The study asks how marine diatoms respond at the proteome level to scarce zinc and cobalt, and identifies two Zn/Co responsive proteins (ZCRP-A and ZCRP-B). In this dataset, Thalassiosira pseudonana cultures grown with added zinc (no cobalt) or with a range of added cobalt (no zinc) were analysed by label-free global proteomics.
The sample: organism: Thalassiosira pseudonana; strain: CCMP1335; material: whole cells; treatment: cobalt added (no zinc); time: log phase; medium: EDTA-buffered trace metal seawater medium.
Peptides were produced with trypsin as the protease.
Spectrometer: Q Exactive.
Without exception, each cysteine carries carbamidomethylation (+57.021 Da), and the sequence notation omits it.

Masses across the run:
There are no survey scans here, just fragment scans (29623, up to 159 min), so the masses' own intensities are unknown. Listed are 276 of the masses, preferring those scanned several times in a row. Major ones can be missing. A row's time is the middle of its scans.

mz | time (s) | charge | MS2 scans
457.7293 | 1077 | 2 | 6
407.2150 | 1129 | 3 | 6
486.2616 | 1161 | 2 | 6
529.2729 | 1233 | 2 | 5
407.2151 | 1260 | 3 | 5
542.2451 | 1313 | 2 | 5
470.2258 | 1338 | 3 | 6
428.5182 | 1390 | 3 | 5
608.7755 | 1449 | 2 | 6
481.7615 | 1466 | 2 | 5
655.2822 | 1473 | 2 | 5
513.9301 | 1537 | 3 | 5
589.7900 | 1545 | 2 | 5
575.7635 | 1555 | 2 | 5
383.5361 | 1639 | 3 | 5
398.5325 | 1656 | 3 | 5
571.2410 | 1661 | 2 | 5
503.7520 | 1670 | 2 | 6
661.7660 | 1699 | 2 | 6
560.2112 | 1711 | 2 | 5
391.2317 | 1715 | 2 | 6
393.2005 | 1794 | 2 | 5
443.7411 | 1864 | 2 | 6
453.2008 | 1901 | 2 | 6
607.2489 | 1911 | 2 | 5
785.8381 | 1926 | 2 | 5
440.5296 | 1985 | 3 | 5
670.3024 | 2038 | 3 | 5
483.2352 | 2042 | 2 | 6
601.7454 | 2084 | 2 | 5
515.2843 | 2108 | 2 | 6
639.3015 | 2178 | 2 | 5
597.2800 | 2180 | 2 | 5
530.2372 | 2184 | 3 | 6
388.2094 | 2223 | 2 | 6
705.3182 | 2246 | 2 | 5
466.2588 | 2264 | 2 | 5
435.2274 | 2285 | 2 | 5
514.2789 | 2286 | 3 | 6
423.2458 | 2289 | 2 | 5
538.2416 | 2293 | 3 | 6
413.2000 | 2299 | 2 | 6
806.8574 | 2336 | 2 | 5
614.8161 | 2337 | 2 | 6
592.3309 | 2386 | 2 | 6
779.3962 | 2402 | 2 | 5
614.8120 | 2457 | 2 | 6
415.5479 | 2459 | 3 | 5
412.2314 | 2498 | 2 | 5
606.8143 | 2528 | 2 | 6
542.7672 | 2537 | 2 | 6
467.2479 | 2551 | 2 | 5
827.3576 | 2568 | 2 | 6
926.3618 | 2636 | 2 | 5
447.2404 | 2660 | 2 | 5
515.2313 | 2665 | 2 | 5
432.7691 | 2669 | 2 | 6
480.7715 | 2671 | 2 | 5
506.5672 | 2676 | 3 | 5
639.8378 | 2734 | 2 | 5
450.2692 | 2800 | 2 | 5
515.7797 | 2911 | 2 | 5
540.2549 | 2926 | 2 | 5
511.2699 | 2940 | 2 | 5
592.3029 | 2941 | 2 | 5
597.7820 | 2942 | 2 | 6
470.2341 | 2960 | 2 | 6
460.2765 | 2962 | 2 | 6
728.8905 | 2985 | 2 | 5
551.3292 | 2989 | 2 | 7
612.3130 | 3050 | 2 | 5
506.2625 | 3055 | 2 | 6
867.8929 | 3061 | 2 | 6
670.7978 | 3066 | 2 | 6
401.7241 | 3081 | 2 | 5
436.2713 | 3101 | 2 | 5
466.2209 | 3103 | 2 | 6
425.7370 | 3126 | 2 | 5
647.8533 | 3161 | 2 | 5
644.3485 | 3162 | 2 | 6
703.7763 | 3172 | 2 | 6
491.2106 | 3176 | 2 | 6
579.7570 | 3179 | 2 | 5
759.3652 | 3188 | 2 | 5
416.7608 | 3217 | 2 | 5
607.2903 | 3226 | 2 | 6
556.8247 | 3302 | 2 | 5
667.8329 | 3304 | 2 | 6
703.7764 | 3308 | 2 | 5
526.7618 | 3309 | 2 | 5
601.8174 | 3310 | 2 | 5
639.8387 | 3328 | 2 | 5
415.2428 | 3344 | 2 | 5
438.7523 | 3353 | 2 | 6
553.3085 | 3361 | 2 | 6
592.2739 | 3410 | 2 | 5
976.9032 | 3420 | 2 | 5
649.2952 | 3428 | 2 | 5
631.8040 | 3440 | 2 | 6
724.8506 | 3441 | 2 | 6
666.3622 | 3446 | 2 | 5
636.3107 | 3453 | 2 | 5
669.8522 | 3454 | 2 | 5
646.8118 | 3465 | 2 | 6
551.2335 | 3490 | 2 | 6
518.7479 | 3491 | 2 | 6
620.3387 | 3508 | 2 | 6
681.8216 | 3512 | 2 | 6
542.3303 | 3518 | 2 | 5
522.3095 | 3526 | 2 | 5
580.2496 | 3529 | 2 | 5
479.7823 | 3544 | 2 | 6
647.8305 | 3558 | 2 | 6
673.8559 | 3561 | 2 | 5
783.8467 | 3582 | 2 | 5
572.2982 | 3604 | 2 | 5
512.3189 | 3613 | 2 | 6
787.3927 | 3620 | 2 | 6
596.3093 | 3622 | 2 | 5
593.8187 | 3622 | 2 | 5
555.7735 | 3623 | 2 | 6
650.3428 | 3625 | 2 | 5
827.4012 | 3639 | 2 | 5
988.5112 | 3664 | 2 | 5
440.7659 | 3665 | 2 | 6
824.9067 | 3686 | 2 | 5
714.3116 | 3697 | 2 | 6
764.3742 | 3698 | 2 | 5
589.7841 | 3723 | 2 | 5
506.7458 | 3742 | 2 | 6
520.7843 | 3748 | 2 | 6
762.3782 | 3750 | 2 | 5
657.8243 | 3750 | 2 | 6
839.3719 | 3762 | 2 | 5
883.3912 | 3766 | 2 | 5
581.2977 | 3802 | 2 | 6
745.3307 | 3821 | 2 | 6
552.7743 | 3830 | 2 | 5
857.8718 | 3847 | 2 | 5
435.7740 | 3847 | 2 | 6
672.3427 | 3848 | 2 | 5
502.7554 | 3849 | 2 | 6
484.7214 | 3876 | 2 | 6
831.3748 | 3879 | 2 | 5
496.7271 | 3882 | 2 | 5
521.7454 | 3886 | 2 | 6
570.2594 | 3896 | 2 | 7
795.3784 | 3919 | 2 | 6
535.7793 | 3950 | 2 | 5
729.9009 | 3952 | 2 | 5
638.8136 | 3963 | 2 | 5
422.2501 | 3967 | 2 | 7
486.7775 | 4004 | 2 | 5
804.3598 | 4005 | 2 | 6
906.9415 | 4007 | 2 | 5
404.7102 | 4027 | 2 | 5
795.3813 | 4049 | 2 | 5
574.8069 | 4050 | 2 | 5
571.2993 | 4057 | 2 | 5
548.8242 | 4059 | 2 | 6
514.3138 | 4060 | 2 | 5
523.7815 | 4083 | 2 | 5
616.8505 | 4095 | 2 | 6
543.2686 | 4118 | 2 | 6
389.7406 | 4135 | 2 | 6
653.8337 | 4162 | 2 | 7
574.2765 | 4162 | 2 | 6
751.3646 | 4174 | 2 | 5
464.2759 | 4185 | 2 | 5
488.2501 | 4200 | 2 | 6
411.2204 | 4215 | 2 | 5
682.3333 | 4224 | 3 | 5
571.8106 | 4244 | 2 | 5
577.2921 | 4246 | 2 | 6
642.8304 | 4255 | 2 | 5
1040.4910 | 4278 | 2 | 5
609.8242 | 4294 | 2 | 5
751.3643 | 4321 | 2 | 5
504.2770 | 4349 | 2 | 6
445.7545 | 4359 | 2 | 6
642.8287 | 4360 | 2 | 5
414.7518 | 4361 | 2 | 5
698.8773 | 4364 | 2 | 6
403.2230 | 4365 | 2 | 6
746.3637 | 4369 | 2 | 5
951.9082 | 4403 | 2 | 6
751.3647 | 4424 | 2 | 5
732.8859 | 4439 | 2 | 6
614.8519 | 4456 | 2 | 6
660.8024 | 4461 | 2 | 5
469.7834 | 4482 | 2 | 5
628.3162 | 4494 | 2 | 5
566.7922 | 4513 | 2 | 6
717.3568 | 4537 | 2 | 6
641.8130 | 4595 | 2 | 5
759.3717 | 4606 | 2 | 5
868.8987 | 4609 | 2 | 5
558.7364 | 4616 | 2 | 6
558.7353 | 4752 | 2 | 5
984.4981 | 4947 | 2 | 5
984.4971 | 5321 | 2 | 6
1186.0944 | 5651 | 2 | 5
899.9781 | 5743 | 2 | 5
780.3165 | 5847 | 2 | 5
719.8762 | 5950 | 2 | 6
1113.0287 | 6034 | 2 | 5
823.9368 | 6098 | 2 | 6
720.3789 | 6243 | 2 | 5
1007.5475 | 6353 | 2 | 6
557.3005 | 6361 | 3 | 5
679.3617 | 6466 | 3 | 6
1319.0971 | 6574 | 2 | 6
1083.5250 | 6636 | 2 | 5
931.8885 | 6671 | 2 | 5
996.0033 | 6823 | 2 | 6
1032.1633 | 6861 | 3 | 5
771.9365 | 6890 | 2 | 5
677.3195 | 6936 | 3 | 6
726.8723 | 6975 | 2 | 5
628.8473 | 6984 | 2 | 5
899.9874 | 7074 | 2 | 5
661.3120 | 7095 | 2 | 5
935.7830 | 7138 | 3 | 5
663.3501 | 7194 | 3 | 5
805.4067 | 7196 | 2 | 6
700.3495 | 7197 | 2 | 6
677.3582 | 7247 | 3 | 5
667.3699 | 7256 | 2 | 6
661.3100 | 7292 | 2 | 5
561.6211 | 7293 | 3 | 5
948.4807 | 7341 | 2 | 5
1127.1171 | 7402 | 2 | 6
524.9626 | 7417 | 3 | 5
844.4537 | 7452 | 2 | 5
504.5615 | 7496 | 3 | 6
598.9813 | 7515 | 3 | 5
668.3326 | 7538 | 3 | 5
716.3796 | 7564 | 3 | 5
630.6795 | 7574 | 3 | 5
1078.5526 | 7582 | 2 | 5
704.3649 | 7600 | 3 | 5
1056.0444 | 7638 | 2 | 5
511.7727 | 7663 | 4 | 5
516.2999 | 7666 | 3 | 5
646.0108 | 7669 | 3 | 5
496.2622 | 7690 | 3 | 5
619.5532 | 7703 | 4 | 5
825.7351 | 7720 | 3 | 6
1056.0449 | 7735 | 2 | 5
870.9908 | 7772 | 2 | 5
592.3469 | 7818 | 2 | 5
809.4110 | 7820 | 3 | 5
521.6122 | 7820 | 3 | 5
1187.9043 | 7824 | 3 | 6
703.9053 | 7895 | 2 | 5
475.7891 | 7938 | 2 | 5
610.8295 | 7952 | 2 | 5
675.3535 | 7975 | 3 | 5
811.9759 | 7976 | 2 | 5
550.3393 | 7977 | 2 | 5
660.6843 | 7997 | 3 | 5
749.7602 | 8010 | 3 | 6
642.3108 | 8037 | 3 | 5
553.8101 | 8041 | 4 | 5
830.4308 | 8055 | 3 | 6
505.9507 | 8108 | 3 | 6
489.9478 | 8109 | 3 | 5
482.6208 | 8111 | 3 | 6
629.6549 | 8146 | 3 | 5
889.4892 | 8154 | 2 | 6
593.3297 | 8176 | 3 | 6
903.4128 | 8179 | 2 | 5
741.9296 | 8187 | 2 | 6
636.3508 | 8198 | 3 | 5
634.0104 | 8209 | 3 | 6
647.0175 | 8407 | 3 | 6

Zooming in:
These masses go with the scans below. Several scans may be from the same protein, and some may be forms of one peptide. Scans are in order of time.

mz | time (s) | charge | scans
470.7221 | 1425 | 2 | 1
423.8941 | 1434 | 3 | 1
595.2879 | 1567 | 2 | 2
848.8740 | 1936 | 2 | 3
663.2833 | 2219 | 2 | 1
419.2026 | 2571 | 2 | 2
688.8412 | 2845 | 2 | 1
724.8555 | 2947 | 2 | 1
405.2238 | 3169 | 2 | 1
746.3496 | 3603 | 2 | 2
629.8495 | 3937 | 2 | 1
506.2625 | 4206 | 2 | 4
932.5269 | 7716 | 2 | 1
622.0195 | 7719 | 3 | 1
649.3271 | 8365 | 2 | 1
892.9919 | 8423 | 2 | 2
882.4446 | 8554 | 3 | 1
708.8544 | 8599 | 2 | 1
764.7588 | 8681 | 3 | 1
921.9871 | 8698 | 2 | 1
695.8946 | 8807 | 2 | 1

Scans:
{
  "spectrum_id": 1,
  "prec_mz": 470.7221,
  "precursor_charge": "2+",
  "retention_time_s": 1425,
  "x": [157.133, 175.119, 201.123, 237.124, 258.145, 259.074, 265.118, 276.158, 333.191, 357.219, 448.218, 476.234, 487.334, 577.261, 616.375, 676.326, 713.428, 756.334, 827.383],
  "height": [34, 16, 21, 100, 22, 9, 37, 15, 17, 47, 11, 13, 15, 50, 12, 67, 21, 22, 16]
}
Matched peaks: 175.119 is y1 +R, 333.191 is y3 +AS, 448.218 is y4 +D, 577.261 is y5 +E, 676.326 is y6 +V, 265.118 is b2 +TY, 237.124 is a2
Interpretation: TYVEDASR, probability 0.99
From: D-ribulose kinase (THAPSDRAFT_36494, B8C9E7, Thalassiosira pseudonana)

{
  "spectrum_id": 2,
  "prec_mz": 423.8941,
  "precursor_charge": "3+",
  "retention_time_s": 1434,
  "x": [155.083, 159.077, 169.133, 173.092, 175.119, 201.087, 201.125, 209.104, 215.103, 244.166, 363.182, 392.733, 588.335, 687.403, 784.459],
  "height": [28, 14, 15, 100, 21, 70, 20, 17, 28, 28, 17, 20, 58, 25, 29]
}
Matched peaks: 244.166 is y2 +PK, 588.335 is y5 +ESK, 687.403 is y6 +V, 784.459 is y7 +P, 392.733 is y7++, 201.087 is b2 +AE, 173.092 is a2, 215.103 is internal VD
Interpretation: AEVDAPVESKPK, probability 0.90
From: DHHA2 domain-containing protein (THAPSDRAFT_24568, B8CAU4, Thalassiosira pseudonana)

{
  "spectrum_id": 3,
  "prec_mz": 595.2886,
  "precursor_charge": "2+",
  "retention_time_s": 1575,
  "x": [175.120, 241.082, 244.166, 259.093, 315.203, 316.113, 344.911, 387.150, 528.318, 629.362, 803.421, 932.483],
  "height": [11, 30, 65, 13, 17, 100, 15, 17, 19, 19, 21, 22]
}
Matched peaks: 244.166 is y2 +PK, 315.203 is y3 +A, 528.318 is y6 +AAA, 629.362 is y7 +T, 803.421 is y9 +SS, 259.093 is b2 +[Acetyl]-SE, 316.113 is b3 +G, 387.150 is b4 +A, 241.082 is b2-H2O
Interpretation: [Acetyl]-SEGASSTAAAAPK, probability 0.99
From: Rab-like rab-type small G protein (THAPSDRAFT_3582, B8BY70, Thalassiosira pseudonana)

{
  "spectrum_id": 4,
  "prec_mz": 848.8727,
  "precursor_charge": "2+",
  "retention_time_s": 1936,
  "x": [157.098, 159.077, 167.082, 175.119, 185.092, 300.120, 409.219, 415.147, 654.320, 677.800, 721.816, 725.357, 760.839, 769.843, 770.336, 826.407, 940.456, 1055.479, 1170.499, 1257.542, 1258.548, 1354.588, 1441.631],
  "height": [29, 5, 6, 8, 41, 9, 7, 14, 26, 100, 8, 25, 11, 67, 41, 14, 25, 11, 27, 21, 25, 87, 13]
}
Matched peaks: 175.119 is y1 +R, 409.219 is y3 +YA, 654.320 is y6 +SSA, 725.357 is y7 +A, 826.407 is y8 +T, 940.456 is y9 +N, 1055.479 is y10 +D, 1170.499 is y11 +D, 1257.542 is y12 +S, 1354.588 is y13 +P, 677.800 is y13++, 1441.631 is y14 +S, 769.843 is y15++ +P, 159.077 is b2 +SA, 760.839 is y15-H2O++, 157.098 is internal PS-CO, 167.082 is internal PS-H2O, 185.092 is internal PS, 300.120 is internal PSD, 415.147 is internal PSDD, 1258.548 is y12 isotope
Interpretation: SAPSPSDDNTASSAYAR, probability 0.99
From: Uncharacterized protein (THAPSDRAFT_269759, B8CCD1, Thalassiosira pseudonana)

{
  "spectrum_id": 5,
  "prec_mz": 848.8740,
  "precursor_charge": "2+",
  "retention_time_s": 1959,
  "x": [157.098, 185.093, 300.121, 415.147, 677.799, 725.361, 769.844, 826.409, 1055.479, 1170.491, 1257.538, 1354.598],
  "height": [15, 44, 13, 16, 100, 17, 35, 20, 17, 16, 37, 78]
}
The same precursor as scan 4 and at about the same time. Shared peaks include that scan's y7, y8, y10, y12, y13, y13++ and y15++.
Matched peaks: 725.361 is y7, 826.409 is y8 +T, 1055.479 is y10 +DN, 1257.538 is y12 +SD, 1354.598 is y13 +P, 677.799 is y13++, 769.844 is y15++ +PS, 157.098 is internal PS-CO, 185.093 is internal PS, 300.121 is internal PSD, 415.147 is internal PSDD
Interpretation: SAPSPSDDNTASSAYAR, probability 0.90
From: Uncharacterized protein (THAPSDRAFT_269759, B8CCD1, Thalassiosira pseudonana)

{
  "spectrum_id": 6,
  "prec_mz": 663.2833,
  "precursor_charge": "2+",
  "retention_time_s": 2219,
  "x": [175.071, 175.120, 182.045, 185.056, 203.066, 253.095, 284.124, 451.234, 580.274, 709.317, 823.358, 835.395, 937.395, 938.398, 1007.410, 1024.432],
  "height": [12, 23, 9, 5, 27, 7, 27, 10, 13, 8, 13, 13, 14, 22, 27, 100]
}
Matched peaks: 175.120 is y1 +R, 451.234 is y3 +FE, 580.274 is y4 +E, 709.317 is y5 +E, 823.358 is y6 +N, 937.395 is y7 +N, 1024.432 is y8 +S, 203.066 is b2 +DS, 1007.410 is y8-NH3, 185.056 is b2-H2O, 284.124 is b3-H2O, 175.071 is a2
Interpretation: DSVSNNEEFER, probability 0.99
From: Uncharacterized protein (THAPSDRAFT_3186, B8BX24, Thalassiosira pseudonana)

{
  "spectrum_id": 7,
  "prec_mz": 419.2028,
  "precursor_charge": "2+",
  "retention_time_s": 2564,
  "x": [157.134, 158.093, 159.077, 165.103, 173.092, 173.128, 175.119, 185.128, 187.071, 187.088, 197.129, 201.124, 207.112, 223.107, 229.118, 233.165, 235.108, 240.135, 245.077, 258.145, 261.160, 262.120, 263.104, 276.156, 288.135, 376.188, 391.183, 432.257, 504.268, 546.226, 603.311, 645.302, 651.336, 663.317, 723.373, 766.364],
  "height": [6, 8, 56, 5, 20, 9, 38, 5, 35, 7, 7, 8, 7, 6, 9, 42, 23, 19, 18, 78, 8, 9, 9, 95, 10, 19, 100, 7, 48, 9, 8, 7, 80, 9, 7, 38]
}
Matched peaks: 276.156 is y2 +EK, 391.183 is y3 +D, 504.268 is y4 +I, 651.336 is y5 +F, 766.364 is y6 +D, 187.071 is b2 +AD, 258.145 is y2-H2O, 159.077 is a2, 201.124 is internal ID-CO, 229.118 is internal ID, 233.165 is internal FI-CO, 235.108 is internal DF-CO, 245.077 is internal DE, 261.160 is internal FI, 263.104 is internal DF, 376.188 is internal DFI
Interpretation: ADFIDEK, probability 0.99
From: Mitochondrial pyruvate carrier (THAPSDRAFT_33919, B8BZL2, Thalassiosira pseudonana)

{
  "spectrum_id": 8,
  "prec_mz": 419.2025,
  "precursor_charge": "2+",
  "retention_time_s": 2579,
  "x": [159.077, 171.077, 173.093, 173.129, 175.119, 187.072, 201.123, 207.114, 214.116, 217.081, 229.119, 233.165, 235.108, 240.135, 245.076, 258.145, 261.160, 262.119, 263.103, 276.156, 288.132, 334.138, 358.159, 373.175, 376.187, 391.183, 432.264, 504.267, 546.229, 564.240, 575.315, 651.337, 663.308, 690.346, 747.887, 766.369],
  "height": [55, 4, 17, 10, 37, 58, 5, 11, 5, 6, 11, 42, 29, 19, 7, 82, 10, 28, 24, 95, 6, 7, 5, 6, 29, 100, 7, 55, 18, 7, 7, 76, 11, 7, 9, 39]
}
Same precursor as scan 7 and at about the same time. Recurring here: that scan's b2, y2, y3, y4, y5 and y6.
Matched peaks: 276.156 is y2 +EK, 391.183 is y3 +D, 504.267 is y4 +I, 651.337 is y5 +F, 766.369 is y6 +D, 187.072 is b2 +AD, 334.138 is b3 +F, 258.145 is y2-H2O, 373.175 is y3-H2O, 159.077 is a2, 201.123 is internal ID-CO, 217.081 is internal DE-CO, 229.119 is internal ID, 233.165 is internal FI-CO, 235.108 is internal DF-CO, 245.076 is internal DE, 261.160 is internal FI, 263.103 is internal DF, 358.159 is internal IDE, 376.187 is internal DFI
Interpretation: ADFIDEK, probability 0.99
From: Mitochondrial pyruvate carrier (THAPSDRAFT_33919, B8BZL2, Thalassiosira pseudonana)

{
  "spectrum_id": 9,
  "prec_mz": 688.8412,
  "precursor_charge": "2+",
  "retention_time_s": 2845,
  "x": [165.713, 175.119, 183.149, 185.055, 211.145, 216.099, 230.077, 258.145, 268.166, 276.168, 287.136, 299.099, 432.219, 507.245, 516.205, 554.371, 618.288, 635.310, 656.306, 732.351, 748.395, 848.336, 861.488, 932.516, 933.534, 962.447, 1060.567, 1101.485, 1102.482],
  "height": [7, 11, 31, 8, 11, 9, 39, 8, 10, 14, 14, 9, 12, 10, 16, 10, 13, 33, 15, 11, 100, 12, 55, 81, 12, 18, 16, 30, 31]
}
Matched peaks: 175.119 is y1 +R, 635.310 is y6, 748.395 is y7 +L, 932.516 is y9 +AI, 1060.567 is y10 +Q, 230.077 is b2 +DN, 516.205 is b5 +SQA, 618.288 is y6-NH3, 299.099 is b3-H2O, 216.099 is internal SQ, 287.136 is internal SQA
Interpretation: DNSQAILQSASSR, probability 0.99
From: Cell division cycle protein 48 (cdc48-2, B8C2N8, Thalassiosira pseudonana)

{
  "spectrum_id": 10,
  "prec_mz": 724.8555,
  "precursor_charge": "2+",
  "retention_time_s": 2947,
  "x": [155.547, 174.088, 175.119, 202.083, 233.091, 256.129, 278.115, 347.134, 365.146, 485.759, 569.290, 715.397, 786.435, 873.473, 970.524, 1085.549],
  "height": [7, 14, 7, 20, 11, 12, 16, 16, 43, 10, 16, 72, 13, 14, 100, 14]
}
Matched peaks: 715.397 is y7, 786.435 is y8 +A, 873.473 is y9 +S, 970.524 is y10 +P, 485.759 is y10++, 202.083 is b2 +NS, 365.146 is b3 +Y, 347.134 is b3-H2O, 174.088 is a2, 256.129 is internal PSA, 278.115 is internal YN, 569.290 is internal PGSVID
Interpretation: NSYNPSAPGSVIDK, probability 0.90
From: aspartate kinase (THAPSDRAFT_269371, B8C772, Thalassiosira pseudonana)

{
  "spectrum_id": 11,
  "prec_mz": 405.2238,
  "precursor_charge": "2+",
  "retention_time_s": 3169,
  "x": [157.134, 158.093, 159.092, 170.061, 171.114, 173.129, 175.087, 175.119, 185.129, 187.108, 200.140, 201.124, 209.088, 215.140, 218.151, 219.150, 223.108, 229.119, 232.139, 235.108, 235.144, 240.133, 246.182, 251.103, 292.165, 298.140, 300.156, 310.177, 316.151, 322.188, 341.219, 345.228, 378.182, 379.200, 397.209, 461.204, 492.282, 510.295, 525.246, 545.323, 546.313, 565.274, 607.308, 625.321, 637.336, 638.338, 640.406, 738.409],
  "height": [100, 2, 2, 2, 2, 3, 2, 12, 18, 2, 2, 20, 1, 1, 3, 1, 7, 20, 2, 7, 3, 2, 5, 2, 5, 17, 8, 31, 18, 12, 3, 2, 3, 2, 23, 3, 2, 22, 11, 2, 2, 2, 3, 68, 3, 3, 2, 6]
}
Matched peaks: 310.177 is y2 +YK, 397.209 is y3 +S, 510.295 is y4 +L, 625.321 is y5 +D, 738.409 is y6 +I, 185.129 is b2 +AI, 300.156 is b3 +D, 292.165 is y2-H2O, 379.200 is y3-H2O, 492.282 is y4-H2O, 607.308 is y5-H2O, 157.134 is a2, 173.129 is internal LS-CO, 201.124 is internal LS, 223.108 is internal SY-CO, 229.119 is internal ID, 251.103 is internal SY, 298.140 is internal DLS-H2O, 316.151 is internal DLS
Interpretation: AIDLSYK, probability 0.98
From: Ubiquinol-cytochrome-c reductase-like protein (THAPSDRAFT_261904, B8BYS9, Thalassiosira pseudonana)

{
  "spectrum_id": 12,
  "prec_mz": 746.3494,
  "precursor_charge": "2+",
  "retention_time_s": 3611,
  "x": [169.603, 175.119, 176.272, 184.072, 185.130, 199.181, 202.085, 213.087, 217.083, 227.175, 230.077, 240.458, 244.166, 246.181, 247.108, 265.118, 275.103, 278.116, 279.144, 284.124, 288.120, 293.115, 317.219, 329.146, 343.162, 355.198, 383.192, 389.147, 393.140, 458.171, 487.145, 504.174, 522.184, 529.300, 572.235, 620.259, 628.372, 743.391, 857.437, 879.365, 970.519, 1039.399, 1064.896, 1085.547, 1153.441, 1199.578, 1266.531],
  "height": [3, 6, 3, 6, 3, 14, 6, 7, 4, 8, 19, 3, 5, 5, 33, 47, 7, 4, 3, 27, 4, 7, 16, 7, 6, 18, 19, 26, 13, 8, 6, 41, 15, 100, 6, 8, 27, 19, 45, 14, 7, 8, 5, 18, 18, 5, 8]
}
Matched peaks: 246.181 is y2 +VK, 317.219 is y3 +A, 529.300 is y5 +PD, 628.372 is y6 +V, 743.391 is y7 +D, 857.437 is y8 +N, 970.519 is y9 +I, 1085.547 is y10 +D, 1199.578 is y11 +N, 293.115 is b2 +EY, 522.184 is b4 +ND, 275.103 is b2-H2O, 389.147 is b3-H2O, 504.174 is b4-H2O, 265.118 is a2, 202.085 is internal ND-CO, 213.087 is internal PD, 230.077 is internal ND, 278.116 is internal YN, 284.124 is internal PDA, 329.146 is internal NDV, 343.162 is internal NDI, 383.192 is internal VPDA, 393.140 is internal YND
Interpretation: EYNDINDVPDAVK, probability 0.99
From: inorganic diphosphatase (THAPSDRAFT_269348, B8C6T9, Thalassiosira pseudonana)
Further peaks fit a co-eluting peptide: LILNCCVGESGDR, 2+, precursor 746.85. Ions: 175.119 is y1, 227.175 is b2, 620.259 is y6, 879.365 is y8, 1039.399 is y9, 1153.441 is y10

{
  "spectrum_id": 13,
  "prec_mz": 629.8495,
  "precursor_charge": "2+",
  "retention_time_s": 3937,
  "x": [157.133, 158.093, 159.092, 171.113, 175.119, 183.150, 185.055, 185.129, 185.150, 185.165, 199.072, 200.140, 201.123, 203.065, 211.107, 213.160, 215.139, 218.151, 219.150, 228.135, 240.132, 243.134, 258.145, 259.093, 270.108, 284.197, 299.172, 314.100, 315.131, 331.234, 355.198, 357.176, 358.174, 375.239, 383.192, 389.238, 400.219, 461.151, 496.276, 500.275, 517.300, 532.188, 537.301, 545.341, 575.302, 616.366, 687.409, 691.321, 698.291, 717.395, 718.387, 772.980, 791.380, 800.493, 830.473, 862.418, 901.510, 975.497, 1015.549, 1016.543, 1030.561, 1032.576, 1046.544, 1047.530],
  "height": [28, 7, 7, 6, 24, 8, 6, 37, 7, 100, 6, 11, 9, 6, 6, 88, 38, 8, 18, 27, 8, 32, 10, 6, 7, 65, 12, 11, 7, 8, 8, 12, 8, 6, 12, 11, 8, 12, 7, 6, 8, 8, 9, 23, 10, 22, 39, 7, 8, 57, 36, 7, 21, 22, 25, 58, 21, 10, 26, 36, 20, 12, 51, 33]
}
Matched peaks: 218.151 is y2 +AK, 331.234 is y3 +L, 575.302 is y5 +DE, 791.380 is y7 +TD, 862.418 is y8 +A, 975.497 is y9 +I, 1046.544 is y10 +A, 213.160 is b2 +VI, 284.197 is b3 +A, 200.140 is y2-H2O, 201.123 is y2-NH3, 185.165 is a2
Interpretation: VIAIATDDELAK, probability 0.99
From: inorganic diphosphatase (THAPSDRAFT_269348, B8C6T9, Thalassiosira pseudonana)
Further peaks fit a co-eluting peptide: DSEELAVQLEK, 2+, precursor 630.82. Ions: 203.065 is b2, 389.238 is y3, 461.151 is b4, 517.300 is y4, 616.366 is y5, 687.409 is y6, 800.493 is y7

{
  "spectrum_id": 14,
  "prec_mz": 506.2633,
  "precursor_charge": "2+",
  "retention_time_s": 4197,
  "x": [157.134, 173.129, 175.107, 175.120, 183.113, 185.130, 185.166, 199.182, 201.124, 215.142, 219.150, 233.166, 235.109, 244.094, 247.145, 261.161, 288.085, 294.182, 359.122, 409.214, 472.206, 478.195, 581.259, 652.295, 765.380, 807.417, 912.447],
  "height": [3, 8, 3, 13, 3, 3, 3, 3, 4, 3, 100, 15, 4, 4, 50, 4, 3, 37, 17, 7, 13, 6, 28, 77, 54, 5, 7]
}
Matched peaks: 294.182 is y2 +FK, 409.214 is y3 +D, 581.259 is y5 +GD, 652.295 is y6 +A, 765.380 is y7 +I, 912.447 is y8 +F, 247.145 is b2 +VF, 219.150 is a2, 157.134 is internal IA-CO, 185.130 is internal IA, 233.166 is internal FI-CO, 244.094 is internal AGD, 261.161 is internal FI, 288.085 is internal GDD, 359.122 is internal AGDD
Interpretation: VFIAGDDFK, probability 0.99
From: inositol-3-phosphate synthase (THAPSDRAFT_36788, B8CA22, Thalassiosira pseudonana)

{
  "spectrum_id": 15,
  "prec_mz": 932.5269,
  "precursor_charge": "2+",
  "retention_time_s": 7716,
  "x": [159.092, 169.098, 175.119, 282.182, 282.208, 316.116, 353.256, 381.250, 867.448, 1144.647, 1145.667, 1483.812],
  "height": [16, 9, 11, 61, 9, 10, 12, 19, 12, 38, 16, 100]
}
Matched peaks: 175.119 is y1 +R, 1144.647 is y10, 1483.812 is y14, 169.098 is b2 +AP, 282.182 is b3 +L, 381.250 is b4 +V, 353.256 is a4
Interpretation: APLVPNGAPVVNALFTQR, probability 0.90
From: inositol-3-phosphate synthase (THAPSDRAFT_36788, B8CA22, Thalassiosira pseudonana)

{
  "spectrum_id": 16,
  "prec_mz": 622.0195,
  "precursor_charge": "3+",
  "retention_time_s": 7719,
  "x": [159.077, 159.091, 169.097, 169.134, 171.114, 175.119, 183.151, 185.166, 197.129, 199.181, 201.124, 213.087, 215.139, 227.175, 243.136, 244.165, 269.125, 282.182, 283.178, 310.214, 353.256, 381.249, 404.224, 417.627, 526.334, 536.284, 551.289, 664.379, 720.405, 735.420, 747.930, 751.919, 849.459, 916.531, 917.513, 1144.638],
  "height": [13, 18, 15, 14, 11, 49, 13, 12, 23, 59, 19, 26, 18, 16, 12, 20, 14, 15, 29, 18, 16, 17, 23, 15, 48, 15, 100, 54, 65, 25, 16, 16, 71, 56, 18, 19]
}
Same neutral mass as scan 15, in a different charge state and at about the same time. Shared peaks include that scan's b2, b3, b4, y1 and y10.
Matched peaks: 175.119 is y1 +R, 404.224 is y3 +TQ, 551.289 is y4 +F, 664.379 is y5 +L, 735.420 is y6 +A, 849.459 is y7 +N, 1144.638 is y10 +PVV, 169.097 is b2 +AP, 282.182 is b3 +L, 381.249 is b4 +V, 720.405 is b8, 916.531 is b10 +PV, 353.256 is a4, 169.134 is internal VP-CO, 197.129 is internal VP, 269.125 is internal PNG, 310.214 is internal PLV, 536.284 is internal PNGAPV
Interpretation: APLVPNGAPVVNALFTQR, probability 0.99
From: inositol-3-phosphate synthase (THAPSDRAFT_36788, B8CA22, Thalassiosira pseudonana)

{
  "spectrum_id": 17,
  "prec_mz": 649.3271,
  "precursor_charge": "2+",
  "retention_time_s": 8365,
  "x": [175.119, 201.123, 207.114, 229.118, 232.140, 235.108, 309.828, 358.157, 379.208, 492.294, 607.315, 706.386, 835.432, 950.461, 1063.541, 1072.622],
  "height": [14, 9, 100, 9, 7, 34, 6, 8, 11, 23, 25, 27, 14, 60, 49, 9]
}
Matched peaks: 175.119 is y1 +R, 232.140 is y2 +G, 379.208 is y3 +F, 492.294 is y4 +L, 607.315 is y5 +D, 706.386 is y6 +V, 835.432 is y7 +E, 950.461 is y8 +D, 1063.541 is y9 +L, 235.108 is b2 +SF, 207.114 is a2, 201.123 is internal LD-CO, 229.118 is internal LD
Interpretation: SFLDEVDLFGR, probability 0.99
From: DHHA2 domain-containing protein (THAPSDRAFT_24568, B8CAU4, Thalassiosira pseudonana)

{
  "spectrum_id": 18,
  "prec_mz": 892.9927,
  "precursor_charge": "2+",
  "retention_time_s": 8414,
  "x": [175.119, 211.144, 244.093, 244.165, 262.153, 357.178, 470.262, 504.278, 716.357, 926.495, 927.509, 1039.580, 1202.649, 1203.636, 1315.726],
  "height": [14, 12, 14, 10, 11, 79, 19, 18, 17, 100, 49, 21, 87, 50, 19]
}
Matched peaks: 175.119 is y1 +R, 262.153 is y2 +S, 504.278 is y4 +LE, 716.357 is y6 +PD, 926.495 is y8 +PL, 1039.580 is y9 +I, 1202.649 is y10 +Y, 1315.726 is y11 +I, 357.178 is b3 +LDQ, 470.262 is b4 +L, 211.144 is internal IP, 244.093 is internal DQ
Interpretation: LDQLIYIPLPDLESR, probability 0.99
From: Cell division cycle protein 48 (cdc48-2, B8C2N8, Thalassiosira pseudonana)

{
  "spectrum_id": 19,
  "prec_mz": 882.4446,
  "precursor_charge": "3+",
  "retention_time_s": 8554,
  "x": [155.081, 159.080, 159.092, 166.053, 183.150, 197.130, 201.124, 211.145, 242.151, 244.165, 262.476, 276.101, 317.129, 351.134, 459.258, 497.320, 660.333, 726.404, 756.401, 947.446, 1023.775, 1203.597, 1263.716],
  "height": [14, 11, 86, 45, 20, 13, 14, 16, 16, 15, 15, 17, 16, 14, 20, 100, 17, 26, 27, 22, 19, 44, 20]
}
Matched peaks: -
Interpretation: no reliable match

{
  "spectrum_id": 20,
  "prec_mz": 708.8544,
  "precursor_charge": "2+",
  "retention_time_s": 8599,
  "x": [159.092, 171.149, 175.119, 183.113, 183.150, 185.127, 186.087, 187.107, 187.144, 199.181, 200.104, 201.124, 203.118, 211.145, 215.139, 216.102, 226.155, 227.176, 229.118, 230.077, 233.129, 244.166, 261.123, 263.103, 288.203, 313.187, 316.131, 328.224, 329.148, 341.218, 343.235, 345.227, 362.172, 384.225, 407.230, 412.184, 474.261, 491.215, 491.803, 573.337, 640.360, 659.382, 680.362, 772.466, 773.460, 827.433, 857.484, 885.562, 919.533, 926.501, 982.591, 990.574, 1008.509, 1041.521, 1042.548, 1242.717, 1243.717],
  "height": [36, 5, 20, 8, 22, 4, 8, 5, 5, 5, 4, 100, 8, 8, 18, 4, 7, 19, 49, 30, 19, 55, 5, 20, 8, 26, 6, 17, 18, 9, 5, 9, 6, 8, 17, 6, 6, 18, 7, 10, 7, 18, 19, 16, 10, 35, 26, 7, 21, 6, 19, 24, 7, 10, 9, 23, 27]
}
Matched peaks: 244.166 is y2 +PK, 407.230 is y3 +Y, 680.362 is y6 +SSV, 827.433 is y7 +F, 926.501 is y8 +V, 1041.521 is y9 +D, 229.118 is b2 +DL, 491.215 is b4 +FD, 226.155 is y2-H2O, 201.124 is a2, 362.172 is internal FDV
Interpretation: DLFDVFSSVYPK, probability 0.99
From: DHHA2 domain-containing protein (THAPSDRAFT_24568, B8CAU4, Thalassiosira pseudonana)

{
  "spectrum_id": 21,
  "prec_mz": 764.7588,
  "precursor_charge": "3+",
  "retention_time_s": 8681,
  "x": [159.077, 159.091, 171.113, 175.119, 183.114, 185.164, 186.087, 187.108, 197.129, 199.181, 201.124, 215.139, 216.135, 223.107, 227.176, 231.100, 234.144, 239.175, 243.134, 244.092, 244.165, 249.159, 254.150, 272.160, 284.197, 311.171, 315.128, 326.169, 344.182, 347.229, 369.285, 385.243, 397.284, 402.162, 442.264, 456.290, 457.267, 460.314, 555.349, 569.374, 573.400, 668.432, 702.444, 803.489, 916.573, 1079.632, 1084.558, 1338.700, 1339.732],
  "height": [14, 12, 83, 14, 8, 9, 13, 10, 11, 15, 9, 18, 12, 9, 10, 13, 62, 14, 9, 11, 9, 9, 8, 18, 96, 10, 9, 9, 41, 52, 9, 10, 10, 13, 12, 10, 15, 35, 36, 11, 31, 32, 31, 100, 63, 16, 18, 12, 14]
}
Matched peaks: 234.144 is y2 +SK, 347.229 is y3 +L, 460.314 is y4 +L, 573.400 is y5 +L, 702.444 is y6 +E, 803.489 is y7 +T, 916.573 is y8 +L, 1079.632 is y9 +Y, 1338.700 is y12 +DGS, 171.113 is b2 +VA, 284.197 is b3 +L, 397.284 is b4 +I, 555.349 is b6 +TG, 668.432 is b7 +I, 216.135 is y2-H2O, 369.285 is a4, 159.077 is internal TG, 183.114 is internal LS-H2O, 186.087 is internal GQ, 197.129 is internal IT-H2O, 199.181 is internal LI-CO, 201.124 is internal LS, 215.139 is internal IT, 227.176 is internal LI, 231.100 is internal TE, 243.134 is internal EL, 244.092 is internal QD, 254.150 is internal ITG-H2O, 272.160 is internal ITG, 326.169 is internal LTE-H2O, 344.182 is internal LTE, 385.243 is internal LITG, 402.162 is internal TGQD, 457.267 is internal LTEL
Interpretation: VALITGITGQDGSYLTELLLSK, probability 0.99
From: GDP-mannose 4,6-dehydratase (GMD1, B8C1P6, Thalassiosira pseudonana)

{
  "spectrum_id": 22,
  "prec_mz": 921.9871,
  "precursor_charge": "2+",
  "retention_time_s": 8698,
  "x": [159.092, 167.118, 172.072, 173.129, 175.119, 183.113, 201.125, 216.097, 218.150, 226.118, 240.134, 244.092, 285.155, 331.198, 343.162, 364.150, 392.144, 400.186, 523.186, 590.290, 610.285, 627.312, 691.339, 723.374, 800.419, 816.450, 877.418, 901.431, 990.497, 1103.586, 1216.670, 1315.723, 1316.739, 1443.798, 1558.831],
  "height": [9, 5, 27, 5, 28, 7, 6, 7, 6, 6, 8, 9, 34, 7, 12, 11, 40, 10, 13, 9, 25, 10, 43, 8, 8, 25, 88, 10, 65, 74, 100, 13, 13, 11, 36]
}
Matched peaks: 175.119 is y1 +R, 590.290 is y5, 691.339 is y6 +T, 877.418 is y7 +W, 990.497 is y8 +L, 1103.586 is y9 +L, 1216.670 is y10 +I, 1443.798 is y12 +QV, 1558.831 is y13 +D, 172.072 is b2 +NG, 285.155 is b3 +L, 400.186 is b4 +D, 627.312 is b6 +QV, 610.285 is b6-NH3, 723.374 is b7-NH3, 216.097 is internal NT, 244.092 is internal DQ, 343.162 is internal DQV, 159.092 is Imm-W
Interpretation: NGLDQVILLWTANTER, probability 0.99
From: inositol-3-phosphate synthase (THAPSDRAFT_36788, B8CA22, Thalassiosira pseudonana)

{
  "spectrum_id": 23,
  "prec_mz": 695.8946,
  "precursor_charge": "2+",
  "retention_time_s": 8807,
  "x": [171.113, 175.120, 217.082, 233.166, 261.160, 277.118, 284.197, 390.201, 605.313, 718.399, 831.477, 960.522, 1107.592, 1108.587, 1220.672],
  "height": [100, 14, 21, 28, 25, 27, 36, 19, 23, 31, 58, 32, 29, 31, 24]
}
Matched peaks: 605.313 is y5, 718.399 is y6 +L, 831.477 is y7 +I, 960.522 is y8 +E, 1107.592 is y9 +F, 1220.672 is y10 +L, 171.113 is b2 +VA, 284.197 is b3 +L, 217.082 is internal DT, 233.166 is internal LF-CO, 261.160 is internal LF, 277.118 is internal FE, 390.201 is internal LFE, 1108.587 is y9 isotope
Interpretation: VALFEILDTLEK, probability 0.99
From: Peptidase M3A/M3B catalytic domain-containing protein (THAPSDRAFT_269113, B8C622, Thalassiosira pseudonana)

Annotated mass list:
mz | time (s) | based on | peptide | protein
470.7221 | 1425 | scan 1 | TYVEDASR | D-ribulose kinase (B8C9E7)
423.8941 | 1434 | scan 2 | AEVDAPVESKPK | DHHA2 domain-containing protein (B8CAU4)
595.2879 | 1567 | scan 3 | [Acetyl]-SEGASSTAAAAPK | Rab-like rab-type small G protein (B8BY70)
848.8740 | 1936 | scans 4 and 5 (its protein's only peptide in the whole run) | SAPSPSDDNTASSAYAR | Uncharacterized protein (B8CCD1) (rests on one peptide)
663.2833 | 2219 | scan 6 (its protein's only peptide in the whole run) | DSVSNNEEFER | Uncharacterized protein (B8BX24) (rests on one peptide)
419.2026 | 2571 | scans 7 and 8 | ADFIDEK | Mitochondrial pyruvate carrier (B8BZL2)
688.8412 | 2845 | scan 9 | DNSQAILQSASSR | cdc48-2
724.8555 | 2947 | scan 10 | NSYNPSAPGSVIDK | aspartate kinase (B8C772)
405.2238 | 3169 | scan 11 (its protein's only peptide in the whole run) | AIDLSYK | Ubiquinol-cytochrome-c reductase-like protein (B8BYS9) (rests on one peptide)
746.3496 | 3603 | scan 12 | EYNDINDVPDAVK | inorganic diphosphatase (B8C6T9)
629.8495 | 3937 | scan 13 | VIAIATDDELAK | inorganic diphosphatase (B8C6T9)
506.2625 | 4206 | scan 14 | VFIAGDDFK | inositol-3-phosphate synthase (B8CA22)
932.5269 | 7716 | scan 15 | APLVPNGAPVVNALFTQR | inositol-3-phosphate synthase (B8CA22)
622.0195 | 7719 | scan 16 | APLVPNGAPVVNALFTQR | inositol-3-phosphate synthase (B8CA22)
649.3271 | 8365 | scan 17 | SFLDEVDLFGR | DHHA2 domain-containing protein (B8CAU4)
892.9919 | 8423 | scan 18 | LDQLIYIPLPDLESR | cdc48-2
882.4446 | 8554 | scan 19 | unlabelled | -
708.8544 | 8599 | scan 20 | DLFDVFSSVYPK | DHHA2 domain-containing protein (B8CAU4)
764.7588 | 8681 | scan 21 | VALITGITGQDGSYLTELLLSK | GMD1
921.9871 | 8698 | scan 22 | NGLDQVILLWTANTER | inositol-3-phosphate synthase (B8CA22)
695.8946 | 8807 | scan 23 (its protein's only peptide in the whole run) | VALFEILDTLEK | Peptidase M3A/M3B catalytic domain-containing protein (B8C622) (rests on one peptide)

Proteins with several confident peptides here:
- Scans 2, 17 and 20: 3 peptides of DHHA2 domain-containing protein (THAPSDRAFT_24568, B8CAU4, Thalassiosira pseudonana). These scans cover residues 636-647, 898-909 and 945-955 of its 1631 residues.
- Scans 9 and 18: 2 peptides of Cell division cycle protein 48 (cdc48-2, B8C2N8, Thalassiosira pseudonana). These scans cover residues 101-113 and 744-758 of its 904 residues.
- Scans 12 and 13: 2 peptides of inorganic diphosphatase (THAPSDRAFT_269348, B8C6T9, Thalassiosira pseudonana). These scans cover residues 185-209 of its 271 residues.
- Scans 14, 15, 16 and 22: 3 peptides of inositol-3-phosphate synthase (THAPSDRAFT_36788, B8CA22, Thalassiosira pseudonana). These scans cover residues 218-233, 298-306 and 467-484 of its 508 residues.